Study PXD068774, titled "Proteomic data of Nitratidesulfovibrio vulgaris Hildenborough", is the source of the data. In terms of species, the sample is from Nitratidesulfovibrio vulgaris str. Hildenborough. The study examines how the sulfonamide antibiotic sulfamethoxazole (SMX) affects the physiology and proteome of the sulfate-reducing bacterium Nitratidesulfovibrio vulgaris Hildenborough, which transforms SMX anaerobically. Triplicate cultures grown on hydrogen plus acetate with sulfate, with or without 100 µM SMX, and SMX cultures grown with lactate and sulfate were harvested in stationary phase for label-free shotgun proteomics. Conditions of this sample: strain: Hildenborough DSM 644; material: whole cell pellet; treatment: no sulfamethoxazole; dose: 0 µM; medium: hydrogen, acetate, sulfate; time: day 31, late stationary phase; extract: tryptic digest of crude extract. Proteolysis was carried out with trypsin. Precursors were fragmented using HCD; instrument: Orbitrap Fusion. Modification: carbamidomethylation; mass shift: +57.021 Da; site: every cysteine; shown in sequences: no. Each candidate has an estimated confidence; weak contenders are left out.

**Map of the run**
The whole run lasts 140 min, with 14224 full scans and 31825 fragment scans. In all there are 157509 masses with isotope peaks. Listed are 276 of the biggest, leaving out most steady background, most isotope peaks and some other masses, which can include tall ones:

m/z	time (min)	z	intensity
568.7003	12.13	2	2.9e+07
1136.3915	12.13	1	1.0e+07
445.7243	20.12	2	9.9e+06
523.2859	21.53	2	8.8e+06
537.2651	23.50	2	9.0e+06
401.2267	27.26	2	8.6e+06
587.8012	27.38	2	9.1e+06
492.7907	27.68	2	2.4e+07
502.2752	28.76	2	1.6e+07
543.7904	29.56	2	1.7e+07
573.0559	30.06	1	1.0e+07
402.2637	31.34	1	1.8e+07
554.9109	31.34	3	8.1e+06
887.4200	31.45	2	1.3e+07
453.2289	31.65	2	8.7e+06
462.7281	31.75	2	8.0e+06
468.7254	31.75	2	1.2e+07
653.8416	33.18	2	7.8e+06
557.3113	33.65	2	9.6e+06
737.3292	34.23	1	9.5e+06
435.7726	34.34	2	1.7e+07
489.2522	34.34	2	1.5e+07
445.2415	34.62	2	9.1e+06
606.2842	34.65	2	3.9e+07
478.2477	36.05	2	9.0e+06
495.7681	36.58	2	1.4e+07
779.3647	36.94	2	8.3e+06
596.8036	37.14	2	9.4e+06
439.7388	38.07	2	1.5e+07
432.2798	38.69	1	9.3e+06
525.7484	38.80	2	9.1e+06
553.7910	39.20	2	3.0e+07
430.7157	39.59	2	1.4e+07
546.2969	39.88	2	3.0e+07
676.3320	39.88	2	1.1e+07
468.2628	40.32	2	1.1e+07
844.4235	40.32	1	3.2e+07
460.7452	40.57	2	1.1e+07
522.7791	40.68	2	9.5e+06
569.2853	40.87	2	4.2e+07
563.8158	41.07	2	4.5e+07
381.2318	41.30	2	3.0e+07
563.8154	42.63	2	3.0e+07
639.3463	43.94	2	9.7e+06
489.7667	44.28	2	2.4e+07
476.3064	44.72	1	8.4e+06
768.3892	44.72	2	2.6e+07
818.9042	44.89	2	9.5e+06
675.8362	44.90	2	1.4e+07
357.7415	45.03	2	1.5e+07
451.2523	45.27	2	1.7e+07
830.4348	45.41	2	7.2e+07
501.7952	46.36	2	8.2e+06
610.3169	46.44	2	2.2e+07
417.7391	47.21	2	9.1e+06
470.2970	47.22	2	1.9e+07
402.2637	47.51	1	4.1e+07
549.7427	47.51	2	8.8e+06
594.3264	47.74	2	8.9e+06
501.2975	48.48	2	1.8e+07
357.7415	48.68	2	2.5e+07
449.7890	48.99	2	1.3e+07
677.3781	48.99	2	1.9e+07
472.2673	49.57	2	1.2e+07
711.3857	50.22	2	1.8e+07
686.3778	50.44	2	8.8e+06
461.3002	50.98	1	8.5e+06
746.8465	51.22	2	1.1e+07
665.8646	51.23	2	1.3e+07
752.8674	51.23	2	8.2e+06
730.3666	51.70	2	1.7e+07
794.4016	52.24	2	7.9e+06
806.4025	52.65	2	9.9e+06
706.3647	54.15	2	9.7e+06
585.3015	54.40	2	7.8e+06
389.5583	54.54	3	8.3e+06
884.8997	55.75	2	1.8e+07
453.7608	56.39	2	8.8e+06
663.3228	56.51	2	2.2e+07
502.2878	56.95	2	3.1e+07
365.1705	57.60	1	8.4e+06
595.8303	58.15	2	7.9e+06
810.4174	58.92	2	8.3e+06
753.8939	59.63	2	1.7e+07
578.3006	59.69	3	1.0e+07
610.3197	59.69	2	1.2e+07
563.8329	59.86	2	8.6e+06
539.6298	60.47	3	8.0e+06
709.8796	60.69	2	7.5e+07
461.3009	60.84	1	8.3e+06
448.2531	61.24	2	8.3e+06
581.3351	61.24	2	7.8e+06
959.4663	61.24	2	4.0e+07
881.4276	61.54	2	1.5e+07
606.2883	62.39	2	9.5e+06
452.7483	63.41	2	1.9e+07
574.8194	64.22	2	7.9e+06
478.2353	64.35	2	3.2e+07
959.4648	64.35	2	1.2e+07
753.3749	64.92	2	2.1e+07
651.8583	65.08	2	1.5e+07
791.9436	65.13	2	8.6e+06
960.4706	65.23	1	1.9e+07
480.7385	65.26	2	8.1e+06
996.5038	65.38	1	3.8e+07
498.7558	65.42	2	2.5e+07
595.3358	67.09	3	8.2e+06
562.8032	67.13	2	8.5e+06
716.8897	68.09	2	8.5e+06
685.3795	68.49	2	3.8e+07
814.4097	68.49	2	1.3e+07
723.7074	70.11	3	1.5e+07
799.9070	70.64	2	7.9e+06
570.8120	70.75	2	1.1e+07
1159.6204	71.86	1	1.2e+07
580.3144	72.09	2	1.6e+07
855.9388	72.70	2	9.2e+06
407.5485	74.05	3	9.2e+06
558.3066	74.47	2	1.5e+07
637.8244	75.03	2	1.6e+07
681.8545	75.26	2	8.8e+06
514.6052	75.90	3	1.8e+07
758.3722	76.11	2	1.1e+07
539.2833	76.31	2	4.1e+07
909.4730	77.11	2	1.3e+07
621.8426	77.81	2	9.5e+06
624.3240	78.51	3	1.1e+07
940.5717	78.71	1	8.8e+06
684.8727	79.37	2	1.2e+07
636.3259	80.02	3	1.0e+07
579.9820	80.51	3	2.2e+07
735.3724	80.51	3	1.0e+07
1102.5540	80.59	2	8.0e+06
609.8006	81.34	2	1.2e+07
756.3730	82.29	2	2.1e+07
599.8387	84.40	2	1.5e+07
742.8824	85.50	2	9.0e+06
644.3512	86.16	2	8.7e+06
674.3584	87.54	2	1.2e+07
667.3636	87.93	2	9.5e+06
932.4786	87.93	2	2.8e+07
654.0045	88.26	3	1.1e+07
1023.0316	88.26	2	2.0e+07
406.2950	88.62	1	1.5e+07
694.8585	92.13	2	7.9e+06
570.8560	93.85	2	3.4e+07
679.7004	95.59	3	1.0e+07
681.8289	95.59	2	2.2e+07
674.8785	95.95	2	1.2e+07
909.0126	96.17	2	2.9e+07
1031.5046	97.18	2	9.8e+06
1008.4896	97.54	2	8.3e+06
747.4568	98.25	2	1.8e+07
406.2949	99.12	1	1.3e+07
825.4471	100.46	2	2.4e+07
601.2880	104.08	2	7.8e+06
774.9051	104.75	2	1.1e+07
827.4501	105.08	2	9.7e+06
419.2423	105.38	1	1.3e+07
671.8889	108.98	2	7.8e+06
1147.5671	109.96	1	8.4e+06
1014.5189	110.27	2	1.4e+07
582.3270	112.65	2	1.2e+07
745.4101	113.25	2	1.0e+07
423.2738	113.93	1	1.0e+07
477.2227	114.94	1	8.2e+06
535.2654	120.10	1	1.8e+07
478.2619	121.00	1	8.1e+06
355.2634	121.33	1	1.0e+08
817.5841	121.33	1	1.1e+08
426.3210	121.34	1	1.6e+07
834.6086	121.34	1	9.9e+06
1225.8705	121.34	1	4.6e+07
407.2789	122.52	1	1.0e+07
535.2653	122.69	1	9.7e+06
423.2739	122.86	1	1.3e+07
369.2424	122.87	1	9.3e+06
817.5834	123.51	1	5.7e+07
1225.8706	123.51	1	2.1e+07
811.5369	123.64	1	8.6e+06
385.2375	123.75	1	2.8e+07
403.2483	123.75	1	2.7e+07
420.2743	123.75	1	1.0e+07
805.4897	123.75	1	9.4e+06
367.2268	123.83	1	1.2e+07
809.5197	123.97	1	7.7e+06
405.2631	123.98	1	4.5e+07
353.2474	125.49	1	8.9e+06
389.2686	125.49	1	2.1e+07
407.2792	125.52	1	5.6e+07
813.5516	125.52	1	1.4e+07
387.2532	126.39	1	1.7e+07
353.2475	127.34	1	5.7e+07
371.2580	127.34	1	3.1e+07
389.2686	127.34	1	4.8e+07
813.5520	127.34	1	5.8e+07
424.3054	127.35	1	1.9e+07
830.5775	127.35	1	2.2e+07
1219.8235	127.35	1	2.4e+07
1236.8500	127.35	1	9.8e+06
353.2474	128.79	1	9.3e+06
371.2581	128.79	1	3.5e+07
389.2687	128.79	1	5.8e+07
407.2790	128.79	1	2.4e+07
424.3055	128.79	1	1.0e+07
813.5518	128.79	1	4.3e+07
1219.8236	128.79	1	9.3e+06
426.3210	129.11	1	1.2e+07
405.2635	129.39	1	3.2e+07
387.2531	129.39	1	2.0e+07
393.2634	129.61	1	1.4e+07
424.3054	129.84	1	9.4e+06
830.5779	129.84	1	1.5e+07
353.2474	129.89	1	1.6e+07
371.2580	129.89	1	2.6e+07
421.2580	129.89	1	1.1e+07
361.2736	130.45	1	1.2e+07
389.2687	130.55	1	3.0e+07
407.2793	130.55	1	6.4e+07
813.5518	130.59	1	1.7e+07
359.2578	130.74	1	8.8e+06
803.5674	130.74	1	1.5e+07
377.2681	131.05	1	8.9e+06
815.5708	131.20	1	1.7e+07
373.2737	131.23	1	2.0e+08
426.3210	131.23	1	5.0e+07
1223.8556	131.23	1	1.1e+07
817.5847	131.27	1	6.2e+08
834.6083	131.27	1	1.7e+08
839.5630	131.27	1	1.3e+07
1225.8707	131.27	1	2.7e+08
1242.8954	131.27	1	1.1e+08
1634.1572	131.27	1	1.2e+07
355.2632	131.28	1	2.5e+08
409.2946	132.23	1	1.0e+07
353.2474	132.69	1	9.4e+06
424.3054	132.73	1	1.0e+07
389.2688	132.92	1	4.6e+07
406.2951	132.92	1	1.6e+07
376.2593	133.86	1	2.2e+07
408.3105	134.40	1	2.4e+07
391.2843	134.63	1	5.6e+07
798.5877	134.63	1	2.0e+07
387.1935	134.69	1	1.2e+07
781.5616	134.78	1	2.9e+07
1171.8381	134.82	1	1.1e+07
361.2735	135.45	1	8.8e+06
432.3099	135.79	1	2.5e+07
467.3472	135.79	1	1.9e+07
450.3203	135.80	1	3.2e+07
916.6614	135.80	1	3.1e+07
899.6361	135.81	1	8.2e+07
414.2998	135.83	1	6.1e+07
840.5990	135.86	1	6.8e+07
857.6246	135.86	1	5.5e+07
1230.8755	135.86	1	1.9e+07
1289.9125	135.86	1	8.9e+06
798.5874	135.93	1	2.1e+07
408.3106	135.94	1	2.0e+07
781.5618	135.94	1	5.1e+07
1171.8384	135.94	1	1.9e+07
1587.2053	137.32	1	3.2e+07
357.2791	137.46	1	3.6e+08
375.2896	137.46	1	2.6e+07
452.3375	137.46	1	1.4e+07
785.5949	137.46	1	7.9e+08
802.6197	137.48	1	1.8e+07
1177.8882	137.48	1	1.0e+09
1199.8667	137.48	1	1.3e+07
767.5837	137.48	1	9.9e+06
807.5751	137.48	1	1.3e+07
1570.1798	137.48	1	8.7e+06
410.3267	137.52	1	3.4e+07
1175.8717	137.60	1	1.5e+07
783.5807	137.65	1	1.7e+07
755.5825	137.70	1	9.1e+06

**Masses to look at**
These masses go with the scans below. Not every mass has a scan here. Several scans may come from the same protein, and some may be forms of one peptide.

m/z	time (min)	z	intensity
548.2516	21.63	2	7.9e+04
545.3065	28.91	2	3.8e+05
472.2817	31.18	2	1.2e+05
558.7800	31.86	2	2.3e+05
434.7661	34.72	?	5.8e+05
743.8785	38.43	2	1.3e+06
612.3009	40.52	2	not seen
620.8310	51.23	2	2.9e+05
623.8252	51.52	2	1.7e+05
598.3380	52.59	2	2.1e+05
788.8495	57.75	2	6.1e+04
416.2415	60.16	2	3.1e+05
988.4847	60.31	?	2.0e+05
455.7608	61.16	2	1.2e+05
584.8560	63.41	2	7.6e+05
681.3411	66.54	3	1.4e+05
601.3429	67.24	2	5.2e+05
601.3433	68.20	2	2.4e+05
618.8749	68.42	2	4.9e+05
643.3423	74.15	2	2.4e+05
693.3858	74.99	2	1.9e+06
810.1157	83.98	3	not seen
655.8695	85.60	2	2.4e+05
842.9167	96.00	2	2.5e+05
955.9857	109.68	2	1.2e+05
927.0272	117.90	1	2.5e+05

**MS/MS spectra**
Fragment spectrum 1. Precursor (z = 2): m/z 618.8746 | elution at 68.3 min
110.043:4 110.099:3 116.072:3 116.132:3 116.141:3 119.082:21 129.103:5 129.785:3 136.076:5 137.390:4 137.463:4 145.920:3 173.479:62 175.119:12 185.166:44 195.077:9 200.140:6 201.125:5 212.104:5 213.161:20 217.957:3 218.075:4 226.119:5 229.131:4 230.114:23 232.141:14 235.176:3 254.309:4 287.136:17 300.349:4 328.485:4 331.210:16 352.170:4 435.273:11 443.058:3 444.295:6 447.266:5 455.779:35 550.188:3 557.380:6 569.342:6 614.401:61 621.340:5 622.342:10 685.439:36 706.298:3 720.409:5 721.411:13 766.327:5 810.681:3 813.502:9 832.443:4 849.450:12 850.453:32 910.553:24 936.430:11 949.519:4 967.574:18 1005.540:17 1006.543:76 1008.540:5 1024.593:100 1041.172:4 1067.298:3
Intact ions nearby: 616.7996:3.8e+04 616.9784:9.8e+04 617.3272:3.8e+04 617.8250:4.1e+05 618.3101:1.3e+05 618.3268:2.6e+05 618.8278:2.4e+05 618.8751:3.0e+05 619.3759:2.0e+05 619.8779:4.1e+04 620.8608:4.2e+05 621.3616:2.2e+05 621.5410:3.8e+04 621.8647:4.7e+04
Peak assignments:
175.119,y1 +R
232.141,y2 +G
331.210,y3 +V
444.295,y4 +I
557.380,y5 +L
614.401,y6 +G
685.439,y7 +A
813.502,y8 +Q
910.553,y9 +P
455.779,y9++
967.574,y10 +G
1024.593,y11 +G
569.342,y12++ +L
213.161,b2 +VL
447.266,y9-NH3++
185.166,a2
212.104,int(GGP)
226.119,int(PQ)
Candidate: VLGGPQAGLIVGR
Confidence in the match: very strong
Close rivals: nothing close
Protein: L-seryl-tRNA(Sec) selenium transferase (selA, P61735)
Probable second peptide in the scan: TQGVEVADIFR/2 at m/z 617.82, with b2 230.114, b3 287.136, y3 435.273, y5 621.340, y6 720.409, y7 849.450, y9 1005.540

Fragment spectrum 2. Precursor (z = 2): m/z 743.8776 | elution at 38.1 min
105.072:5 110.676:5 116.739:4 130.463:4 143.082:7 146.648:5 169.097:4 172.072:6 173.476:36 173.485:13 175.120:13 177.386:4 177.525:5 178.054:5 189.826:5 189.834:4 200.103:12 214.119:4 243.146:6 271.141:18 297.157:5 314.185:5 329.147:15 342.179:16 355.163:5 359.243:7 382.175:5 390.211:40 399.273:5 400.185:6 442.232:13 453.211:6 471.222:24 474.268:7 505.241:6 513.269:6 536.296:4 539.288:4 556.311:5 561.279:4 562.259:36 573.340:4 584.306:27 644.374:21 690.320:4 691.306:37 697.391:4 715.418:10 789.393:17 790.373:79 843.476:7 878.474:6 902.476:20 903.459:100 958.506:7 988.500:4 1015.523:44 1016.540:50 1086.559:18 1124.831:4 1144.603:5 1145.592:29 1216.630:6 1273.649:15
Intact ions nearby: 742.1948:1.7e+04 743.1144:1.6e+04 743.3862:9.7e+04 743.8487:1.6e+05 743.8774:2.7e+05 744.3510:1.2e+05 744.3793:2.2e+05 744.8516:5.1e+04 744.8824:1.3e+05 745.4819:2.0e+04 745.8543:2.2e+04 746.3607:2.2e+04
Peak assignments: -
Candidate: no peptide assigned
Several fragments fit a peptide of similar m/z: GNNDAGDQAAVDALR/2 at m/z 743.85, with b2 172.072, y1 175.120, y3 359.243, y4 474.268, y5 573.340, y6 644.374, y10 1015.523, y11 1086.559

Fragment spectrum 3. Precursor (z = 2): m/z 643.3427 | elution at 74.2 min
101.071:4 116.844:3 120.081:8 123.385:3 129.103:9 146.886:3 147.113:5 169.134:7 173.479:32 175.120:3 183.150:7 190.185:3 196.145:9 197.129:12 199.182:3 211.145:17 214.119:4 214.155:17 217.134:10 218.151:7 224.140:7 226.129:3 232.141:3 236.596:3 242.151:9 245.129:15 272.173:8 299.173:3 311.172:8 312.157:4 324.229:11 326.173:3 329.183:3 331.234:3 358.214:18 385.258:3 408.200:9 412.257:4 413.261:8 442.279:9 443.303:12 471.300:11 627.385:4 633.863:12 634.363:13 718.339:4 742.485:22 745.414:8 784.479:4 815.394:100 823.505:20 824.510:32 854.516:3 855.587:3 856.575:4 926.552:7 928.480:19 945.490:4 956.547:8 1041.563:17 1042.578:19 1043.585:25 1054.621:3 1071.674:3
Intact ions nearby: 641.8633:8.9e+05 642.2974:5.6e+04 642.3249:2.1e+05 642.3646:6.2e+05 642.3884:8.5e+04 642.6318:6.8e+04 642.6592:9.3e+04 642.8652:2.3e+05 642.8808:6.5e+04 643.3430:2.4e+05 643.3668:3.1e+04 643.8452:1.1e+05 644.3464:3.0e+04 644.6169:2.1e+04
Peak assignments:
175.120,y1 +R
232.141,y2 +G
718.339,y6
815.394,y7 +P
408.200,y7++
928.480,y8 +L
1041.563,y9 +L
245.129,b2 +FP
358.214,b3 +L
471.300,b4 +L
217.134,a2
443.303,a4
324.229,int(PLL)
326.173,int(PVE)
120.081,imm. F
Candidate: FPLLPVEEEGR
Confidence in the match: very strong
Close rivals: nothing close
Protein: DUF1722 domain-containing protein (DVU_2976, Q726Y0)
Probable second peptide in the scan: QLSMPVEIIPR/2 at m/z 641.86, with b2 242.151, y2 272.173, b3 329.183, y3 385.258, y5 627.385, y7 823.505

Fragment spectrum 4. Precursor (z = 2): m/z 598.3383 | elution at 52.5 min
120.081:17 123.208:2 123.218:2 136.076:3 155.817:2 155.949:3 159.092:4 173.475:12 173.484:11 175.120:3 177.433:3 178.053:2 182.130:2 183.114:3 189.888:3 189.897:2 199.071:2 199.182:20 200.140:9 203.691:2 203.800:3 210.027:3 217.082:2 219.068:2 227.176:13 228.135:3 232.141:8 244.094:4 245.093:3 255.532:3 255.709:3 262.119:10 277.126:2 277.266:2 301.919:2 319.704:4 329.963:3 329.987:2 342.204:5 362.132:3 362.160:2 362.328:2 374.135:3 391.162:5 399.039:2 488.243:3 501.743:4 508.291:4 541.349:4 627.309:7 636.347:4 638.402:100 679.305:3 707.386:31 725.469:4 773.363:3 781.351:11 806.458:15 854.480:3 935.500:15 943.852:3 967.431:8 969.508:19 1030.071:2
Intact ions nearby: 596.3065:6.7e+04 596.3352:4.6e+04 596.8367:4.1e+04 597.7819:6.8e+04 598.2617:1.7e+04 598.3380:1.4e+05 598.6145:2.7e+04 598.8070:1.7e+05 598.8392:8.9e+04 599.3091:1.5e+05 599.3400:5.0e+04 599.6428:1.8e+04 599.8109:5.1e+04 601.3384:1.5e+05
Peak assignments:
175.120,y1 +R
232.141,y2 +G
541.349,y5 +PLV
638.402,y6 +P
319.704,y6++
854.480,y8 +TD
969.508,y9 +D
227.176,b2 +LL
342.204,b3 +D
199.182,a2
Candidate: LLDTDPPLVGR
Confidence in the match: very strong
Close rivals: nothing close
Protein: L-seryl-tRNA(Sec) selenium transferase (selA, P61735)
Probable second peptide in the scan: FNEVAQGLYR/2 at m/z 598.81, with b2 262.119, b3 391.162, y4 508.291, y5 636.347, y6 707.386, y7 806.458, y8 935.500

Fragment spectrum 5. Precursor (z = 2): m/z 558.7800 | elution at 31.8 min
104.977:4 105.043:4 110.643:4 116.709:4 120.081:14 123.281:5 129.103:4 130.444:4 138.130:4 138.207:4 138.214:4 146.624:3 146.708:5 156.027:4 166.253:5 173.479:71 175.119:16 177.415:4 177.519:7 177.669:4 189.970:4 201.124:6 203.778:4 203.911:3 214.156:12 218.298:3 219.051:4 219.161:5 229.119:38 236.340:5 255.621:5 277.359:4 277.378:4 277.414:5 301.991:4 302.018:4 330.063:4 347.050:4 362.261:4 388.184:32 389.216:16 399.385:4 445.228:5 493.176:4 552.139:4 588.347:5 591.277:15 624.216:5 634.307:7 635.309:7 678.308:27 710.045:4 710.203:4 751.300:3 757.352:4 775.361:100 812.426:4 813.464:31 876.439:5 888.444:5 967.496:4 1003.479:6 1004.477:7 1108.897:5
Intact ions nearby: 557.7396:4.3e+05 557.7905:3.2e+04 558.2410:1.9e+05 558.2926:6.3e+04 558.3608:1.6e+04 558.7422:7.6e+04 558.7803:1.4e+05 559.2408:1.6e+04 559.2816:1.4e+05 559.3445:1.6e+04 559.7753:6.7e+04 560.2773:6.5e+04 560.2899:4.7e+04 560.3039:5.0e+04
Peak assignments:
175.119,y1 +R
389.216,y3 +VD
591.277,y5 +SD
678.308,y6 +S
775.361,y7 +P
388.184,y7++
888.444,y8 +L
1003.479,y9 +D
229.119,b2 +ID
757.352,y7-H2O
201.124,a2
1004.477,y9 isotope
Candidate: IDLPSSDVDR
Confidence in the match: very strong
Close rivals: nothing close
Protein: Elongation factor 4 (lepA, Q72E76)

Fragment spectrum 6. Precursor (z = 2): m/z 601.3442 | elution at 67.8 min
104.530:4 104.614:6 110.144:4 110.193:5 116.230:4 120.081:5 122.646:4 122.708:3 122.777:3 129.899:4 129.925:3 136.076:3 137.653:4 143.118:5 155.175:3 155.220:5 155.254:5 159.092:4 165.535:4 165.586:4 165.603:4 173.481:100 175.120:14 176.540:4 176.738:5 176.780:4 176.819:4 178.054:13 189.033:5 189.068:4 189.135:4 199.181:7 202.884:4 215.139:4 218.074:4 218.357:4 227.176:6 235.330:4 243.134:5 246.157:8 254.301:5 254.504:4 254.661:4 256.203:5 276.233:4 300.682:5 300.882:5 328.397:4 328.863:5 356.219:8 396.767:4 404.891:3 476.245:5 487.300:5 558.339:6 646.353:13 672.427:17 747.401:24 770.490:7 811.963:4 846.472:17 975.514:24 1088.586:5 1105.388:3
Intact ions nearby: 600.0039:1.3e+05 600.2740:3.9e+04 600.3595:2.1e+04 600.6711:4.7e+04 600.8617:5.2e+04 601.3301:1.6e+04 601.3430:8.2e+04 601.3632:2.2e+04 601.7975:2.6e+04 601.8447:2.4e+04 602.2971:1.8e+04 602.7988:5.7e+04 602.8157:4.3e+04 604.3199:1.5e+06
Peak assignments:
175.120,y1 +R
476.245,y4 +VSD
646.353,y6 +GL
747.401,y7 +T
846.472,y8 +V
975.514,y9 +E
227.176,b2 +IL
356.219,b3 +E
199.181,a2
Candidate: ILEVTGLVSDR
Confidence in the match: very strong
Close rivals: nothing close
Protein: Elongation factor 4 (lepA, Q72E76)

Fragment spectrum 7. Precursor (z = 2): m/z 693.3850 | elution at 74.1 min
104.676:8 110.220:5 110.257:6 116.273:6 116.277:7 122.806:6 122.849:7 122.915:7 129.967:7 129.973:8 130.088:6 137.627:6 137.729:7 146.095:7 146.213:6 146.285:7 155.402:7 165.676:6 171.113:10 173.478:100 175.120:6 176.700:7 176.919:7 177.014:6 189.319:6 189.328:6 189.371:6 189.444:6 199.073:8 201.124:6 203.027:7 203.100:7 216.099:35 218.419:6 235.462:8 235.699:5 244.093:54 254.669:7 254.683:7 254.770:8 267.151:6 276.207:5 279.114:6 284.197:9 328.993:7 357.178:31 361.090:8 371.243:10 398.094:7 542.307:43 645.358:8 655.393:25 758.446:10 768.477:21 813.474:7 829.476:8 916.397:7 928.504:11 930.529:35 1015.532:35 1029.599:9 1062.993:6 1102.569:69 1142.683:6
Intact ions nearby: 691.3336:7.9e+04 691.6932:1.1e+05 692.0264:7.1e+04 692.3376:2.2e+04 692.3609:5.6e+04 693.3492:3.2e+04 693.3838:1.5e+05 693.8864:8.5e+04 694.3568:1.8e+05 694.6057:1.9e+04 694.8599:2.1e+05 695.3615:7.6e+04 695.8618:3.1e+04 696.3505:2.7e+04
Peak assignments:
175.120,y1 +R
371.243,y3 +PV
542.307,y5 +GN
655.393,y6 +L
768.477,y7 +L
928.504,y8 +C
1102.569,y10 +SS
171.113,b2 +IG
284.197,b3 +I
1015.532,b10
Candidate: IGISSCLLGNPVR
Confidence in the match: very strong
Close rivals: nothing close
Protein: DUF1722 domain-containing protein (DVU_2976, Q726Y0)

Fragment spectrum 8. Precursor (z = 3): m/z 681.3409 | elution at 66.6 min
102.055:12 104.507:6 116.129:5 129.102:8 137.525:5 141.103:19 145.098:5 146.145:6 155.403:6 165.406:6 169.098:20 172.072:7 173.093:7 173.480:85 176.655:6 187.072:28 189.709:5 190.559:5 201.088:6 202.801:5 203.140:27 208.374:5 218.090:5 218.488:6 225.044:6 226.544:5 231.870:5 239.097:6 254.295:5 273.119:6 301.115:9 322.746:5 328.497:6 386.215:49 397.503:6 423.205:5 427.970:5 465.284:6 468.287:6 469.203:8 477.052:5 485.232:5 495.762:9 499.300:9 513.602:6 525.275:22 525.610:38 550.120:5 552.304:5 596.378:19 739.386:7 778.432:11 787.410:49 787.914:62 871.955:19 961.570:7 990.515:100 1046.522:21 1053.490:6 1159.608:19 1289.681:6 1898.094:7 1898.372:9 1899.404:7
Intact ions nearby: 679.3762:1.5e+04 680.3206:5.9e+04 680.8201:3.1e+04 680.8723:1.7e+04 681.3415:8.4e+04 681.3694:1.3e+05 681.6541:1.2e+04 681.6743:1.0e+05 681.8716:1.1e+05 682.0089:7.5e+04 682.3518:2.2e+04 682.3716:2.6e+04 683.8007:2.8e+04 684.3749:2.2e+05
Peak assignments:
386.215,y4
499.300,y5 +L
778.432,y8 +AAH
990.515,y10 +PD
495.762,y10++
552.304,y11++ +L
787.410,y16++
172.072,b3 +GGG
301.115,b4 +E
469.203,b6 +PA
273.119,a4
102.055,imm. E
787.914,y16++ isotope
Candidate: GGGEPAPSTANLPDAAHLPGGR
Confidence in the match: strong
Close rivals: nothing close
Protein: DUF1722 domain-containing protein (DVU_2976, Q726Y0)

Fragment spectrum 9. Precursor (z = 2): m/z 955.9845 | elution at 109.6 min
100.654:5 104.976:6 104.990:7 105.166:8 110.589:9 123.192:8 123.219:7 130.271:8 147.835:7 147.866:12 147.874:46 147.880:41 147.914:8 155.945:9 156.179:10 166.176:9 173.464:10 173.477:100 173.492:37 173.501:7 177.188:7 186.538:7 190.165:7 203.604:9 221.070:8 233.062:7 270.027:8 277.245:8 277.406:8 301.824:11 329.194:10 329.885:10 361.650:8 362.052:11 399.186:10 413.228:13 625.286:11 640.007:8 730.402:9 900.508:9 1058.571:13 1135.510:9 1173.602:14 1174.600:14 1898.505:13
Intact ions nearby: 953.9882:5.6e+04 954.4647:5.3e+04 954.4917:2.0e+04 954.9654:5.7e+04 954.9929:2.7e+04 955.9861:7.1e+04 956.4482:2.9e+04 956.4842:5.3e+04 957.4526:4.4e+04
Peak assignments:
413.228,y3 +HTR
730.402,y6 +VAF
900.508,y8 +GL
1058.571,y10 +TG
1173.602,y11 +D
625.286,b6
1174.600,y11 isotope
Candidate: [Gln->pyro-Glu]-QLLDDGLDTGGLVAFHTR
Confidence in the match: strong
Close rivals: nothing close
Protein: DUF1722 domain-containing protein (DVU_2976, Q726Y0)

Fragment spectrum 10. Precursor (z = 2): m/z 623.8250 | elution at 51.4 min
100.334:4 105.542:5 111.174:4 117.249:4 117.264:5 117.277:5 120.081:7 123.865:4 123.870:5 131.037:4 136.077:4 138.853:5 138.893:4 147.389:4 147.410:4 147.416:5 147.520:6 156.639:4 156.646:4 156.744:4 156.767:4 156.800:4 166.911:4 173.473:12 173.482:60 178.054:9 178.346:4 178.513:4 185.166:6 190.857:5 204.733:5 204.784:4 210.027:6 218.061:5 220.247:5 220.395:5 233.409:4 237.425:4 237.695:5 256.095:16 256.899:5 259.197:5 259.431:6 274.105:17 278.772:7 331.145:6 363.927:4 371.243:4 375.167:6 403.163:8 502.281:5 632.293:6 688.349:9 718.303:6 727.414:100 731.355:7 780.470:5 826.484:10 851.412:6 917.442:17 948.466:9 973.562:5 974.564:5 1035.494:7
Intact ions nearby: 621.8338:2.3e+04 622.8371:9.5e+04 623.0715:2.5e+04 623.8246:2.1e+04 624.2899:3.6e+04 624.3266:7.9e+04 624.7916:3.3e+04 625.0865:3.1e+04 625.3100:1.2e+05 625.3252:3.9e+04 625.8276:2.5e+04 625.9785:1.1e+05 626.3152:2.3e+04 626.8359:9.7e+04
Peak assignments:
727.414,y7
826.484,y8 +V
973.562,y9 +F
274.105,b3 +DGT
256.095,b3-H2O
403.163,b4-H2O
120.081,imm. F
974.564,y9 isotope
Candidate: DGTFVPVEVGAR
Confidence in the match: strong
Close rivals: nothing close
Protein: histidine kinase (DVU_2412, Q729D9)

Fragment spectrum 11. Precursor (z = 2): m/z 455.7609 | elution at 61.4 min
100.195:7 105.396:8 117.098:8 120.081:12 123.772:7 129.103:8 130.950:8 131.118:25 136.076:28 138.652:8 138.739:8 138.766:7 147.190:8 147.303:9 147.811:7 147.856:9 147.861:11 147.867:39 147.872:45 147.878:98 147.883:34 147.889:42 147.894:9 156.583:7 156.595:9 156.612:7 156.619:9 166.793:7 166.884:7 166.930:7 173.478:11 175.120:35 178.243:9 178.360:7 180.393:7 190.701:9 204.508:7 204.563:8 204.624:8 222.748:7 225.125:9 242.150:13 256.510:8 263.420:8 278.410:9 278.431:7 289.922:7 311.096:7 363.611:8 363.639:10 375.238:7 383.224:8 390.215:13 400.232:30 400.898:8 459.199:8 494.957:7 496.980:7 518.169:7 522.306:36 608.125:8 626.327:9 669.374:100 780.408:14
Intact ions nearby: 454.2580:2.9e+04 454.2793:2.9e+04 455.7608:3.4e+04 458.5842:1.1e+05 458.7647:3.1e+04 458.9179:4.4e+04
Peak assignments:
175.120,y1 +R
375.238,y3 +VT
522.306,y4 +F
669.374,y5 +F
242.150,b2 +LQ
780.408,y6-NH3
390.215,y6-H2O++
225.125,b2-NH3
120.081,imm. F
Candidate: LQFFVTR
Confidence in the match: strong
Close rivals: nothing close
Protein: HTH-type transcriptional regulatory protein TyrR (DVU_0569, Q72EK9)

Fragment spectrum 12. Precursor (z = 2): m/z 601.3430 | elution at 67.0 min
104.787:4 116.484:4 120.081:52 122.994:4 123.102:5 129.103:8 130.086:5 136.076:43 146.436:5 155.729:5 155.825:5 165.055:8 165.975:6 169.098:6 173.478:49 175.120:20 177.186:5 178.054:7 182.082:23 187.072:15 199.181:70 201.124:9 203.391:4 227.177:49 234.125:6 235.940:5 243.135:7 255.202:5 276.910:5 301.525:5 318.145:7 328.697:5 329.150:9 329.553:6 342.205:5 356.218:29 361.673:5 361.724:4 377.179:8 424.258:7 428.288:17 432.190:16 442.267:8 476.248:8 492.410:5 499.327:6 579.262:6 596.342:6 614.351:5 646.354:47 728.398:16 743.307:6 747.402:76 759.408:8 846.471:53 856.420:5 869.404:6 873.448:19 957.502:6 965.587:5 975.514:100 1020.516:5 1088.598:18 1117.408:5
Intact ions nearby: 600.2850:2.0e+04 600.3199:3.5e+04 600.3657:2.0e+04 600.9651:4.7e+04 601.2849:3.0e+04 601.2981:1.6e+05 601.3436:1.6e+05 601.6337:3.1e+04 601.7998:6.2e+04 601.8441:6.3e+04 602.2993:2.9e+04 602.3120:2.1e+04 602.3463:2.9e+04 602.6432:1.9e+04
Same precursor as scan 6. Recurring here: that scan's b2, b3, y1, y4, y6, y7, y8 and y9.
Peak assignments:
175.120,y1 +R
377.179,y3 +SD
476.248,y4 +V
646.354,y6 +GL
747.402,y7 +T
846.471,y8 +V
975.514,y9 +E
1088.598,y10 +L
227.177,b2 +IL
356.218,b3 +E
957.502,y9-H2O
199.181,a2
201.124,int(VT)
243.135,int(LE)
342.205,int(LEV)
Candidate: ILEVTGLVSDR
Confidence in the match: very strong
Close rivals: nothing close
Protein: Elongation factor 4 (lepA, Q72E76)

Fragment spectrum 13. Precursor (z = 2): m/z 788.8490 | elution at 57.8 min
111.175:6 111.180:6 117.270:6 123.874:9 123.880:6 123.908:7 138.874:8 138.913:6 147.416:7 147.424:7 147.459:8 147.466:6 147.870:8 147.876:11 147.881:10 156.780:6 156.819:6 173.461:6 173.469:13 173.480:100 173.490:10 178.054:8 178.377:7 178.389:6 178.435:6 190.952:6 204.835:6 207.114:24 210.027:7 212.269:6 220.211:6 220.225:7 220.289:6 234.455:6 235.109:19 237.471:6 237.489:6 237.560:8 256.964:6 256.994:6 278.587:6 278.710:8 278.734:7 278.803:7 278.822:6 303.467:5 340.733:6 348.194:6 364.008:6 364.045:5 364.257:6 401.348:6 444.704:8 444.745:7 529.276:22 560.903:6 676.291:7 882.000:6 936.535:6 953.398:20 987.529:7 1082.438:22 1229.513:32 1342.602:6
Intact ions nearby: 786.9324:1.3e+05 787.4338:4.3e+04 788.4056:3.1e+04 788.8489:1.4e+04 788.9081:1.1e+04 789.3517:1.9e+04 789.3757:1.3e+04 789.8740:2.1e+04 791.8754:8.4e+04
Peak assignments:
676.291,y6
953.398,y8 +NY
1082.438,y9 +E
1229.513,y10 +F
1342.602,y11 +I
235.109,b2 +AY
348.194,b3 +I
207.114,a2
Candidate: AYIFENYEDAEGR
Confidence in the match: strong
Close rivals: nothing close
Protein: histidine kinase (DVU_2412, Q729D9)

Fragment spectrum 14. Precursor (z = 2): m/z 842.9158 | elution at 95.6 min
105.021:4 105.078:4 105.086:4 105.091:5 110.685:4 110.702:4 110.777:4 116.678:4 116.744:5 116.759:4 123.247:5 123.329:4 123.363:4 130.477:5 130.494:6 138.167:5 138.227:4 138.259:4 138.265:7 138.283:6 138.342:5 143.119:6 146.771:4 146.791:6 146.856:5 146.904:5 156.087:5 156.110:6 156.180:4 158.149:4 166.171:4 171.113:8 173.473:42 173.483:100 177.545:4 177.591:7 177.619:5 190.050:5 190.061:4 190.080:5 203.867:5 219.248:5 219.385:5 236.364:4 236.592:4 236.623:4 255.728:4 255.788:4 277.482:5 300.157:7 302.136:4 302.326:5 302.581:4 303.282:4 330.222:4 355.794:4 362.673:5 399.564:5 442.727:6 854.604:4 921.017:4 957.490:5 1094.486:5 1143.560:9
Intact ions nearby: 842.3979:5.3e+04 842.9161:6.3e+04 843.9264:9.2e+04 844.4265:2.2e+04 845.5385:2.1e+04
Peak assignments:
957.490,y8
1143.560,y10 +GE
171.113,b2 +VA
300.157,b3 +E
143.119,a2
Candidate: VAELEGEGLCGYIFK
Confidence in the match: strong
Close rivals: nothing close
Protein: DUF1722 domain-containing protein (DVU_2976, Q726Y0)

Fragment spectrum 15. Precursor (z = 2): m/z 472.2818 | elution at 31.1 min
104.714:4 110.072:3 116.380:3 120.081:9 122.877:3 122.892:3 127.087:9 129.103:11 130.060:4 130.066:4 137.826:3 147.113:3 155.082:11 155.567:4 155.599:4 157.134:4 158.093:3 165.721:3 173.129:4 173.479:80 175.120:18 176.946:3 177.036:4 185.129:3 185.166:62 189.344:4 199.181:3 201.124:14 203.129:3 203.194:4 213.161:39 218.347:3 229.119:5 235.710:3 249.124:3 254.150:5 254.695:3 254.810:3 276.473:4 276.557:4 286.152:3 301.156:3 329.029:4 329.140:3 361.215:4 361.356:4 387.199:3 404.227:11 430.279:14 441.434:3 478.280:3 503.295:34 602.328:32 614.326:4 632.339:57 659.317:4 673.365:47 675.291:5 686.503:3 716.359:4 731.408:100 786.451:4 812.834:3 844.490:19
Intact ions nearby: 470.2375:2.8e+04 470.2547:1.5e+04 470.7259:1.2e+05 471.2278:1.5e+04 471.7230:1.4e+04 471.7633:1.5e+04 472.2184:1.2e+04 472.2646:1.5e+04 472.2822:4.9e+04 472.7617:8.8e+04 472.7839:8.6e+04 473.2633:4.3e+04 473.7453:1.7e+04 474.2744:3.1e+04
Peak assignments:
175.120,y1 +R
404.227,y3 +TQ
503.295,y4 +V
632.339,y5 +E
731.408,y6 +V
844.490,y7 +L
213.161,b2 +VL
158.093,y1-NH3
286.152,y2-NH3
387.199,y3-NH3
614.326,y5-H2O
185.166,a2
173.129,int(VT-CO)
201.124,int(VT)
229.119,int(VE)
Candidate: VLVEVTQR
Confidence in the match: very strong
Close rivals: nothing close
Protein: Flagellin FlaG, putative (DVU_1442, Q72C42)

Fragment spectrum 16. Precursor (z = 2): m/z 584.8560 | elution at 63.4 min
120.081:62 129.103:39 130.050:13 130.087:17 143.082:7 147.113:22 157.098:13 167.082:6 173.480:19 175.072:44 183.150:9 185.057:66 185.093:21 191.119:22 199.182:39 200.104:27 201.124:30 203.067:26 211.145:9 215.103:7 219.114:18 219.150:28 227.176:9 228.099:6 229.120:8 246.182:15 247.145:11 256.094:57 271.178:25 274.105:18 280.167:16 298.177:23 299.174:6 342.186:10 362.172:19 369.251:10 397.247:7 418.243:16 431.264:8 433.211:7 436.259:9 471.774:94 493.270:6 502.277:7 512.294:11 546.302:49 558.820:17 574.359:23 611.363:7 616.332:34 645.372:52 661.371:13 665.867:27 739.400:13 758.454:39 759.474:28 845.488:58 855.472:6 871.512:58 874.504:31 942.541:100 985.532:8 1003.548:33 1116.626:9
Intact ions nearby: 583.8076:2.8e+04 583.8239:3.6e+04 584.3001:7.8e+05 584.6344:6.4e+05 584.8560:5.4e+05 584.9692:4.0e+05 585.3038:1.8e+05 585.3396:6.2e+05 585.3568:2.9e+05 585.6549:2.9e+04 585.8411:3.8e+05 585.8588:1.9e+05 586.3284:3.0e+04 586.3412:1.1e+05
Peak assignments:
418.243,y4
546.302,y5 +Q
645.372,y6 +V
758.454,y7 +L
845.488,y8 +S
942.541,y9 +P
471.774,y9++
227.176,b2 +LL
199.182,a2
280.167,int(LPS-H2O)
298.177,int(LPS)
397.247,int(PSLV)
Candidate: LLPSLVQSVGR
Confidence in the match: very strong
Close rivals: nothing close
Protein: L-seryl-tRNA(Sec) selenium transferase (selA, P61735)
Probable second peptide in the scan: DSAFVDIEDGKGGTIVK/3 at m/z 584.30, with y1 147.113, b2 203.067, y2 246.182, b3 274.105, y6 574.359, y8 759.474, y9 874.504, y10 1003.548, y11 1116.626

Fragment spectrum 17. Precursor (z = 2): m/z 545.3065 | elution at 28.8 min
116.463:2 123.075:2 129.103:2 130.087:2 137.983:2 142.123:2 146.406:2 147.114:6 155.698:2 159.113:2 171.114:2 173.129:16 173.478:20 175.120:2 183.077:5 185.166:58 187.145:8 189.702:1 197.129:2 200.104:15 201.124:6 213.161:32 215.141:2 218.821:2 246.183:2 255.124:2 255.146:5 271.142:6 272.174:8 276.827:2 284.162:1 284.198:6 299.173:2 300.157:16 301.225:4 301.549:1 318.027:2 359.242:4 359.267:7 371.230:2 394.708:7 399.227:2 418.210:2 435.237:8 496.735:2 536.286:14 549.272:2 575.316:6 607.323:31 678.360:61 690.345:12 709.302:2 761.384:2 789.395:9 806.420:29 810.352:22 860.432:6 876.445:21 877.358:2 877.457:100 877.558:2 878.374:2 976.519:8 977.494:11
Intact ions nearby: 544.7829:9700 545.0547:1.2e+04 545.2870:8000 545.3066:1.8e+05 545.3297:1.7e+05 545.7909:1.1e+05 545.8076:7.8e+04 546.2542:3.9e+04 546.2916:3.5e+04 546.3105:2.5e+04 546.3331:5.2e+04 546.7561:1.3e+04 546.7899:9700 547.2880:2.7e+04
Peak assignments:
175.120,y1 +R
272.174,y2 +P
435.237,y3 +Y
536.286,y4 +T
607.323,y5 +A
678.360,y6 +A
806.420,y7 +Q
877.457,y8 +A
976.519,y9 +V
213.161,b2 +LV
284.198,b3 +A
255.146,y2-NH3
418.210,y3-NH3
789.395,y7-NH3
394.708,y7-H2O++
860.432,y8-NH3
185.166,a2
171.114,int(VA)
200.104,int(AQ)
271.142,int(AQA)
299.173,int(VAQ)
Candidate: LVAQAATYPR
Confidence in the match: very strong
Close rivals: nothing close
Protein: DUF1722 domain-containing protein (DVU_2976, Q726Y0)
Probable second peptide in the scan: ITSVDTDALR/2 at m/z 545.79, with b2 215.141, y3 359.242, y5 575.316, y6 690.345, y8 876.445, y9 977.494

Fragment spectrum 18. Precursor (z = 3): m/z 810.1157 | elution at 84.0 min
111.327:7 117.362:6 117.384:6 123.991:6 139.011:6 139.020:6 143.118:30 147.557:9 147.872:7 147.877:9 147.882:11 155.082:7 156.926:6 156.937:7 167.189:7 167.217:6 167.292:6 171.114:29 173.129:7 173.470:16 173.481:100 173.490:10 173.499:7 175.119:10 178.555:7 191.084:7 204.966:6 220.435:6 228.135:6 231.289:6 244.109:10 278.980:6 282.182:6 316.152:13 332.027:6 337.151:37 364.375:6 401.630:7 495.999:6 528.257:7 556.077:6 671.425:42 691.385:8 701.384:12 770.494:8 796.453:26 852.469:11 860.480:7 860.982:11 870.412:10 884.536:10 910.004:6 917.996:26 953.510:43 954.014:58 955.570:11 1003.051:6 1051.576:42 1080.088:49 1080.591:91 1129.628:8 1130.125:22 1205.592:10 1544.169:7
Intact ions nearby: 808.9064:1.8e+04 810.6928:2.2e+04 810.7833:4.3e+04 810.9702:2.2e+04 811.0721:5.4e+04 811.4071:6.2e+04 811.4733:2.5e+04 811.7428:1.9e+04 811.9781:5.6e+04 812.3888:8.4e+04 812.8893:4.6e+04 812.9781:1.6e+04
Peak assignments:
175.119,y1 +R
884.536,y8
691.385,y12++
796.453,y14++ +PL
860.480,y15++ +Q
917.996,y16++ +D
953.510,y17++ +A
1003.051,y18++ +V
1051.576,y19++ +P
1080.088,y20++ +G
1129.628,y21++ +V
171.114,b2 +AV
143.118,a2
860.982,y15++ isotope
954.014,y17++ isotope
1080.591,y20++ isotope
Candidate: AVVGPVADQPLPERDVLQAQGIR
Confidence in the match: very strong
Close rivals: nothing close
Protein: histidine kinase (DVU_2412, Q729D9)

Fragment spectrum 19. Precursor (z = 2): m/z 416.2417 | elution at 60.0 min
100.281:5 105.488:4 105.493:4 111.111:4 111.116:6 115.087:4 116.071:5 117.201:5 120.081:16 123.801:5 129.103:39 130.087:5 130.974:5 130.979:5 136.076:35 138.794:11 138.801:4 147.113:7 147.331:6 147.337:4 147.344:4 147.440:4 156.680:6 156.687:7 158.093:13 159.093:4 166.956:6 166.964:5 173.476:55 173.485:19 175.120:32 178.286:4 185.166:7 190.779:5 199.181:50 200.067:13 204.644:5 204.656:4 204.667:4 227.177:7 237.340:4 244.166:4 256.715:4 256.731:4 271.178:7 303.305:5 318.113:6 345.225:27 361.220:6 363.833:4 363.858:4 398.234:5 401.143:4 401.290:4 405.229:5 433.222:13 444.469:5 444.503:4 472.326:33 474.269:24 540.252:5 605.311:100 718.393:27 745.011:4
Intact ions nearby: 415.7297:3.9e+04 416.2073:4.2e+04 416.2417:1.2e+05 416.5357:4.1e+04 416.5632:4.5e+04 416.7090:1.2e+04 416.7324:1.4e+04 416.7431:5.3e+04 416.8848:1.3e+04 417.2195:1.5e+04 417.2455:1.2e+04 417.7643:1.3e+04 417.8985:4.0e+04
Peak assignments:
175.120,y1 +R
345.225,y3 +GL
474.269,y4 +E
605.311,y5 +M
718.393,y6 +L
227.177,b2 +LL
158.093,y1-NH3
271.178,y2-NH3
199.181,a2
318.113,int(MEG)
Candidate: LLMEGLR
Confidence in the match: very strong
Close rivals: nothing close
Protein: DUF1722 domain-containing protein (DVU_2976, Q726Y0)

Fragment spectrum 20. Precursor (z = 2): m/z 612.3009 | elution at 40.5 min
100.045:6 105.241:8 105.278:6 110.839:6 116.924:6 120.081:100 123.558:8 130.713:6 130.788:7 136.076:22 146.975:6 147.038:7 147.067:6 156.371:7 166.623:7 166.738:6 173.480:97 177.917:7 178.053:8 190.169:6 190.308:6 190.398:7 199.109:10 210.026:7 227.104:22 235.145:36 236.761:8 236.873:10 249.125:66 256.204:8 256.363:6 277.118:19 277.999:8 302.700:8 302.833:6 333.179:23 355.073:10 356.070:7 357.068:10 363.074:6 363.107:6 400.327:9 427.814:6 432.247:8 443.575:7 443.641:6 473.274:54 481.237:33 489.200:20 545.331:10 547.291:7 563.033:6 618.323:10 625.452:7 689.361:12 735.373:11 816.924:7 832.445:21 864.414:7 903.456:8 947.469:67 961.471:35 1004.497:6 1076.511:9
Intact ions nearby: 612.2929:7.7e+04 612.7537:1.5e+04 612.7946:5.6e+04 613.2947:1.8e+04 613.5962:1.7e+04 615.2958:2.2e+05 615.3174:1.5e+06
Peak assignments:
473.274,y5
735.373,y7 +FD
864.414,y8 +E
961.471,y9 +P
481.237,y9++
235.145,a2
489.200,int(PEFD)
120.081,imm. F
136.076,imm. Y
Candidate: VYPEFDPATGK
Confidence in the match: strong
Close rivals: nothing close
Protein: DUF1722 domain-containing protein (DVU_2976, Q726Y0)
Probable second peptide in the scan: FEDGTELVADK/2 at m/z 612.29, with b2 277.118, y3 333.179, y4 432.247, y5 545.331, y8 832.445, y9 947.469, y10 1076.511

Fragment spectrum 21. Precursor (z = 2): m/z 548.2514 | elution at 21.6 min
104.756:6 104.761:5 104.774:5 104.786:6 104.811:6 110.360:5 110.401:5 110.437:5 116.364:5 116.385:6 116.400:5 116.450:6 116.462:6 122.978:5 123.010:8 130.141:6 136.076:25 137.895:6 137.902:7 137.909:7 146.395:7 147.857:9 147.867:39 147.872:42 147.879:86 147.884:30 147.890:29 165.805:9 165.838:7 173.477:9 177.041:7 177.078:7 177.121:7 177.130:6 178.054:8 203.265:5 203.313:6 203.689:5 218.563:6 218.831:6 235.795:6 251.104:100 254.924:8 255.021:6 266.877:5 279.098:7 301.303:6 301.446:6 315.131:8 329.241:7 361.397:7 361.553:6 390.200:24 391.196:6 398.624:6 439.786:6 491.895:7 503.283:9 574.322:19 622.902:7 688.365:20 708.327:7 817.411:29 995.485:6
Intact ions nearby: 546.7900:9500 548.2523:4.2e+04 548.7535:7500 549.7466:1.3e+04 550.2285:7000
Peak assignments:
390.200,y3 +NEK
503.283,y4 +I
574.322,y5 +A
688.365,y6 +N
817.411,y7 +E
279.098,b2 +DY
251.104,a2
315.131,int(ENA)
136.076,imm. Y
Candidate: DYENAINEK
Confidence in the match: very strong
Close rivals: nothing close
Protein: L-seryl-tRNA(Sec) selenium transferase (selA, P61735)

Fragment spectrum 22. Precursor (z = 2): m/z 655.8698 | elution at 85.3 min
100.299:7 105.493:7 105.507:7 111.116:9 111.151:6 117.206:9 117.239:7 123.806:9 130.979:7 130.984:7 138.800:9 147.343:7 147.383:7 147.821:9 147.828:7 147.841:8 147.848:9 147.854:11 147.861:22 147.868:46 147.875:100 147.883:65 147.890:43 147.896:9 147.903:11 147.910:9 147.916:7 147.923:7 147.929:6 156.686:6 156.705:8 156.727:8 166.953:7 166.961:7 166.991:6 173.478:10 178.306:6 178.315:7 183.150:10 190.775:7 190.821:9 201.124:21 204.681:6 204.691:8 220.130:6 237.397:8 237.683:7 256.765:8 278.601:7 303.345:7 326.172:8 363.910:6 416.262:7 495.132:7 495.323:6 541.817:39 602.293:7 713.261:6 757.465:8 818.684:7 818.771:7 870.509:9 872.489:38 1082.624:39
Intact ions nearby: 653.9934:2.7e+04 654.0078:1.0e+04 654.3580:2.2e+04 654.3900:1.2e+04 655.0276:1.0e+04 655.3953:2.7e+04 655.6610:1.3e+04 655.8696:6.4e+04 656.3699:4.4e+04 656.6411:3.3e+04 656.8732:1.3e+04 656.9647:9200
Peak assignments:
416.262,y4
757.465,y7 +ELV
872.489,y8 +D
1082.624,y10 +PL
541.817,y10++
326.172,b3 +EVP
201.124,a2
Candidate: EVPLDELVALGR
Confidence in the match: strong
Close rivals: nothing close
Protein: L-seryl-tRNA(Sec) selenium transferase (selA, P61735)

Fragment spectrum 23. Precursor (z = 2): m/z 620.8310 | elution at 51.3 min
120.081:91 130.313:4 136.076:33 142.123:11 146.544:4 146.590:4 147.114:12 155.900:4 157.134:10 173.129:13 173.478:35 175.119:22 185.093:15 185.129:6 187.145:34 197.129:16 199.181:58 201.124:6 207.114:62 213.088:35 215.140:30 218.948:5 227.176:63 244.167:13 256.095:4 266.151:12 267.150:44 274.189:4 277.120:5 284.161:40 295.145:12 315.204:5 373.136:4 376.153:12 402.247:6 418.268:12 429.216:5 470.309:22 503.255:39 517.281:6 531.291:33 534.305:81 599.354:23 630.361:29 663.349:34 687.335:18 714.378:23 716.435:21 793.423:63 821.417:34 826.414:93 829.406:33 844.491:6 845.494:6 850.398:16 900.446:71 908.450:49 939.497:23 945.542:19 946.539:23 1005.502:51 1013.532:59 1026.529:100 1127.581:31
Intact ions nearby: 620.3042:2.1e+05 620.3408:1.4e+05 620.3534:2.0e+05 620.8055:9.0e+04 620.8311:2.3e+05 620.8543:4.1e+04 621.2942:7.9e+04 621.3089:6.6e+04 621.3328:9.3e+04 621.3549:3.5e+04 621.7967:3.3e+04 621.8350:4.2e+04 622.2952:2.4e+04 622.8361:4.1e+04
Peak assignments:
175.119,y1 +R
274.189,y2 +V
534.305,y4 +PY
663.349,y5 +E
826.414,y6 +Y
939.497,y7 +L
1026.529,y8 +S
1127.581,y9 +T
215.140,b2 +IT
517.281,y4-NH3
197.129,b2-H2O
284.161,b3-H2O
187.145,a2
503.255,int(LYEP)
136.076,imm. Y
Candidate: ITSLYEPYVR
Confidence in the match: very strong
Close rivals: nothing close
Protein: Elongation factor 4 (lepA, Q72E76)
Probable second peptide in the scan: ILIADDEPVVR/2 at m/z 620.35, with b2 227.176, y4 470.309, y5 599.354, y6 714.378, y7 829.406, y8 900.446, y9 1013.532

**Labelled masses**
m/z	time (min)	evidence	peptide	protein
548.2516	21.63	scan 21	DYENAINEK	selA
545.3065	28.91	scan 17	LVAQAATYPR	DUF1722 domain-containing protein (Q726Y0)
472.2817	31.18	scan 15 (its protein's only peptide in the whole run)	VLVEVTQR	Flagellin FlaG, putative (Q72C42) (rests on one peptide)
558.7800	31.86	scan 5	IDLPSSDVDR	lepA
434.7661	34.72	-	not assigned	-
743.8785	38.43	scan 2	not assigned	-
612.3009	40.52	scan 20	VYPEFDPATGK	DUF1722 domain-containing protein (Q726Y0)
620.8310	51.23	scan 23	ITSLYEPYVR	lepA
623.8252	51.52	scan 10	DGTFVPVEVGAR	histidine kinase (Q729D9)
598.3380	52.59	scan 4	LLDTDPPLVGR	selA
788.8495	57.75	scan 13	AYIFENYEDAEGR	histidine kinase (Q729D9)
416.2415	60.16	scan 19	LLMEGLR	DUF1722 domain-containing protein (Q726Y0)
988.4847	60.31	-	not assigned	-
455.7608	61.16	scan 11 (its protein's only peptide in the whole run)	LQFFVTR	HTH-type transcriptional regulatory protein TyrR (Q72EK9) (rests on one peptide)
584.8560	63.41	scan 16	LLPSLVQSVGR	selA
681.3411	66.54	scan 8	GGGEPAPSTANLPDAAHLPGGR	DUF1722 domain-containing protein (Q726Y0)
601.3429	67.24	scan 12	ILEVTGLVSDR	lepA
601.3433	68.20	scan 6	ILEVTGLVSDR	lepA
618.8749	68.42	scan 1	VLGGPQAGLIVGR	selA
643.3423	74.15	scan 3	FPLLPVEEEGR	DUF1722 domain-containing protein (Q726Y0)
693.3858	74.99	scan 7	IGISSCLLGNPVR	DUF1722 domain-containing protein (Q726Y0)
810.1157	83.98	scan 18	AVVGPVADQPLPERDVLQAQGIR	histidine kinase (Q729D9)
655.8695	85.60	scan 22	EVPLDELVALGR	selA
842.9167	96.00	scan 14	VAELEGEGLCGYIFK	DUF1722 domain-containing protein (Q726Y0)
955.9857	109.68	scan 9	[Gln->pyro-Glu]-QLLDDGLDTGGLVAFHTR	DUF1722 domain-containing protein (Q726Y0)
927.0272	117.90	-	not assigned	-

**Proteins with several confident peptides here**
- Scans 1, 4, 16, 21 and 22: 5 peptides of L-seryl-tRNA(Sec) selenium transferase (selA, P61735). These scans cover residues 67-77, 213-221, 241-252, 299-311 and 428-438 of its 469 residues.
- Scans 3, 7, 8, 9, 14, 17, 19 and 20: 8 peptides of DUF1722 domain-containing protein (DVU_2976, Q726Y0). These scans cover residues 29-50, 53-65, 136-150, 163-173, 194-204, 226-243, 262-271 and 281-287 of its 370 residues.
- Scans 5, 6, 12 and 23: 3 peptides of Elongation factor 4 (lepA, Q72E76). These scans cover residues 27-37, 136-145 and 399-408 of its 601 residues.
- Scans 10, 13 and 18: 3 peptides of histidine kinase (DVU_2412, Q729D9). These scans cover residues 281-292, 363-375 and 419-441 of its 1035 residues.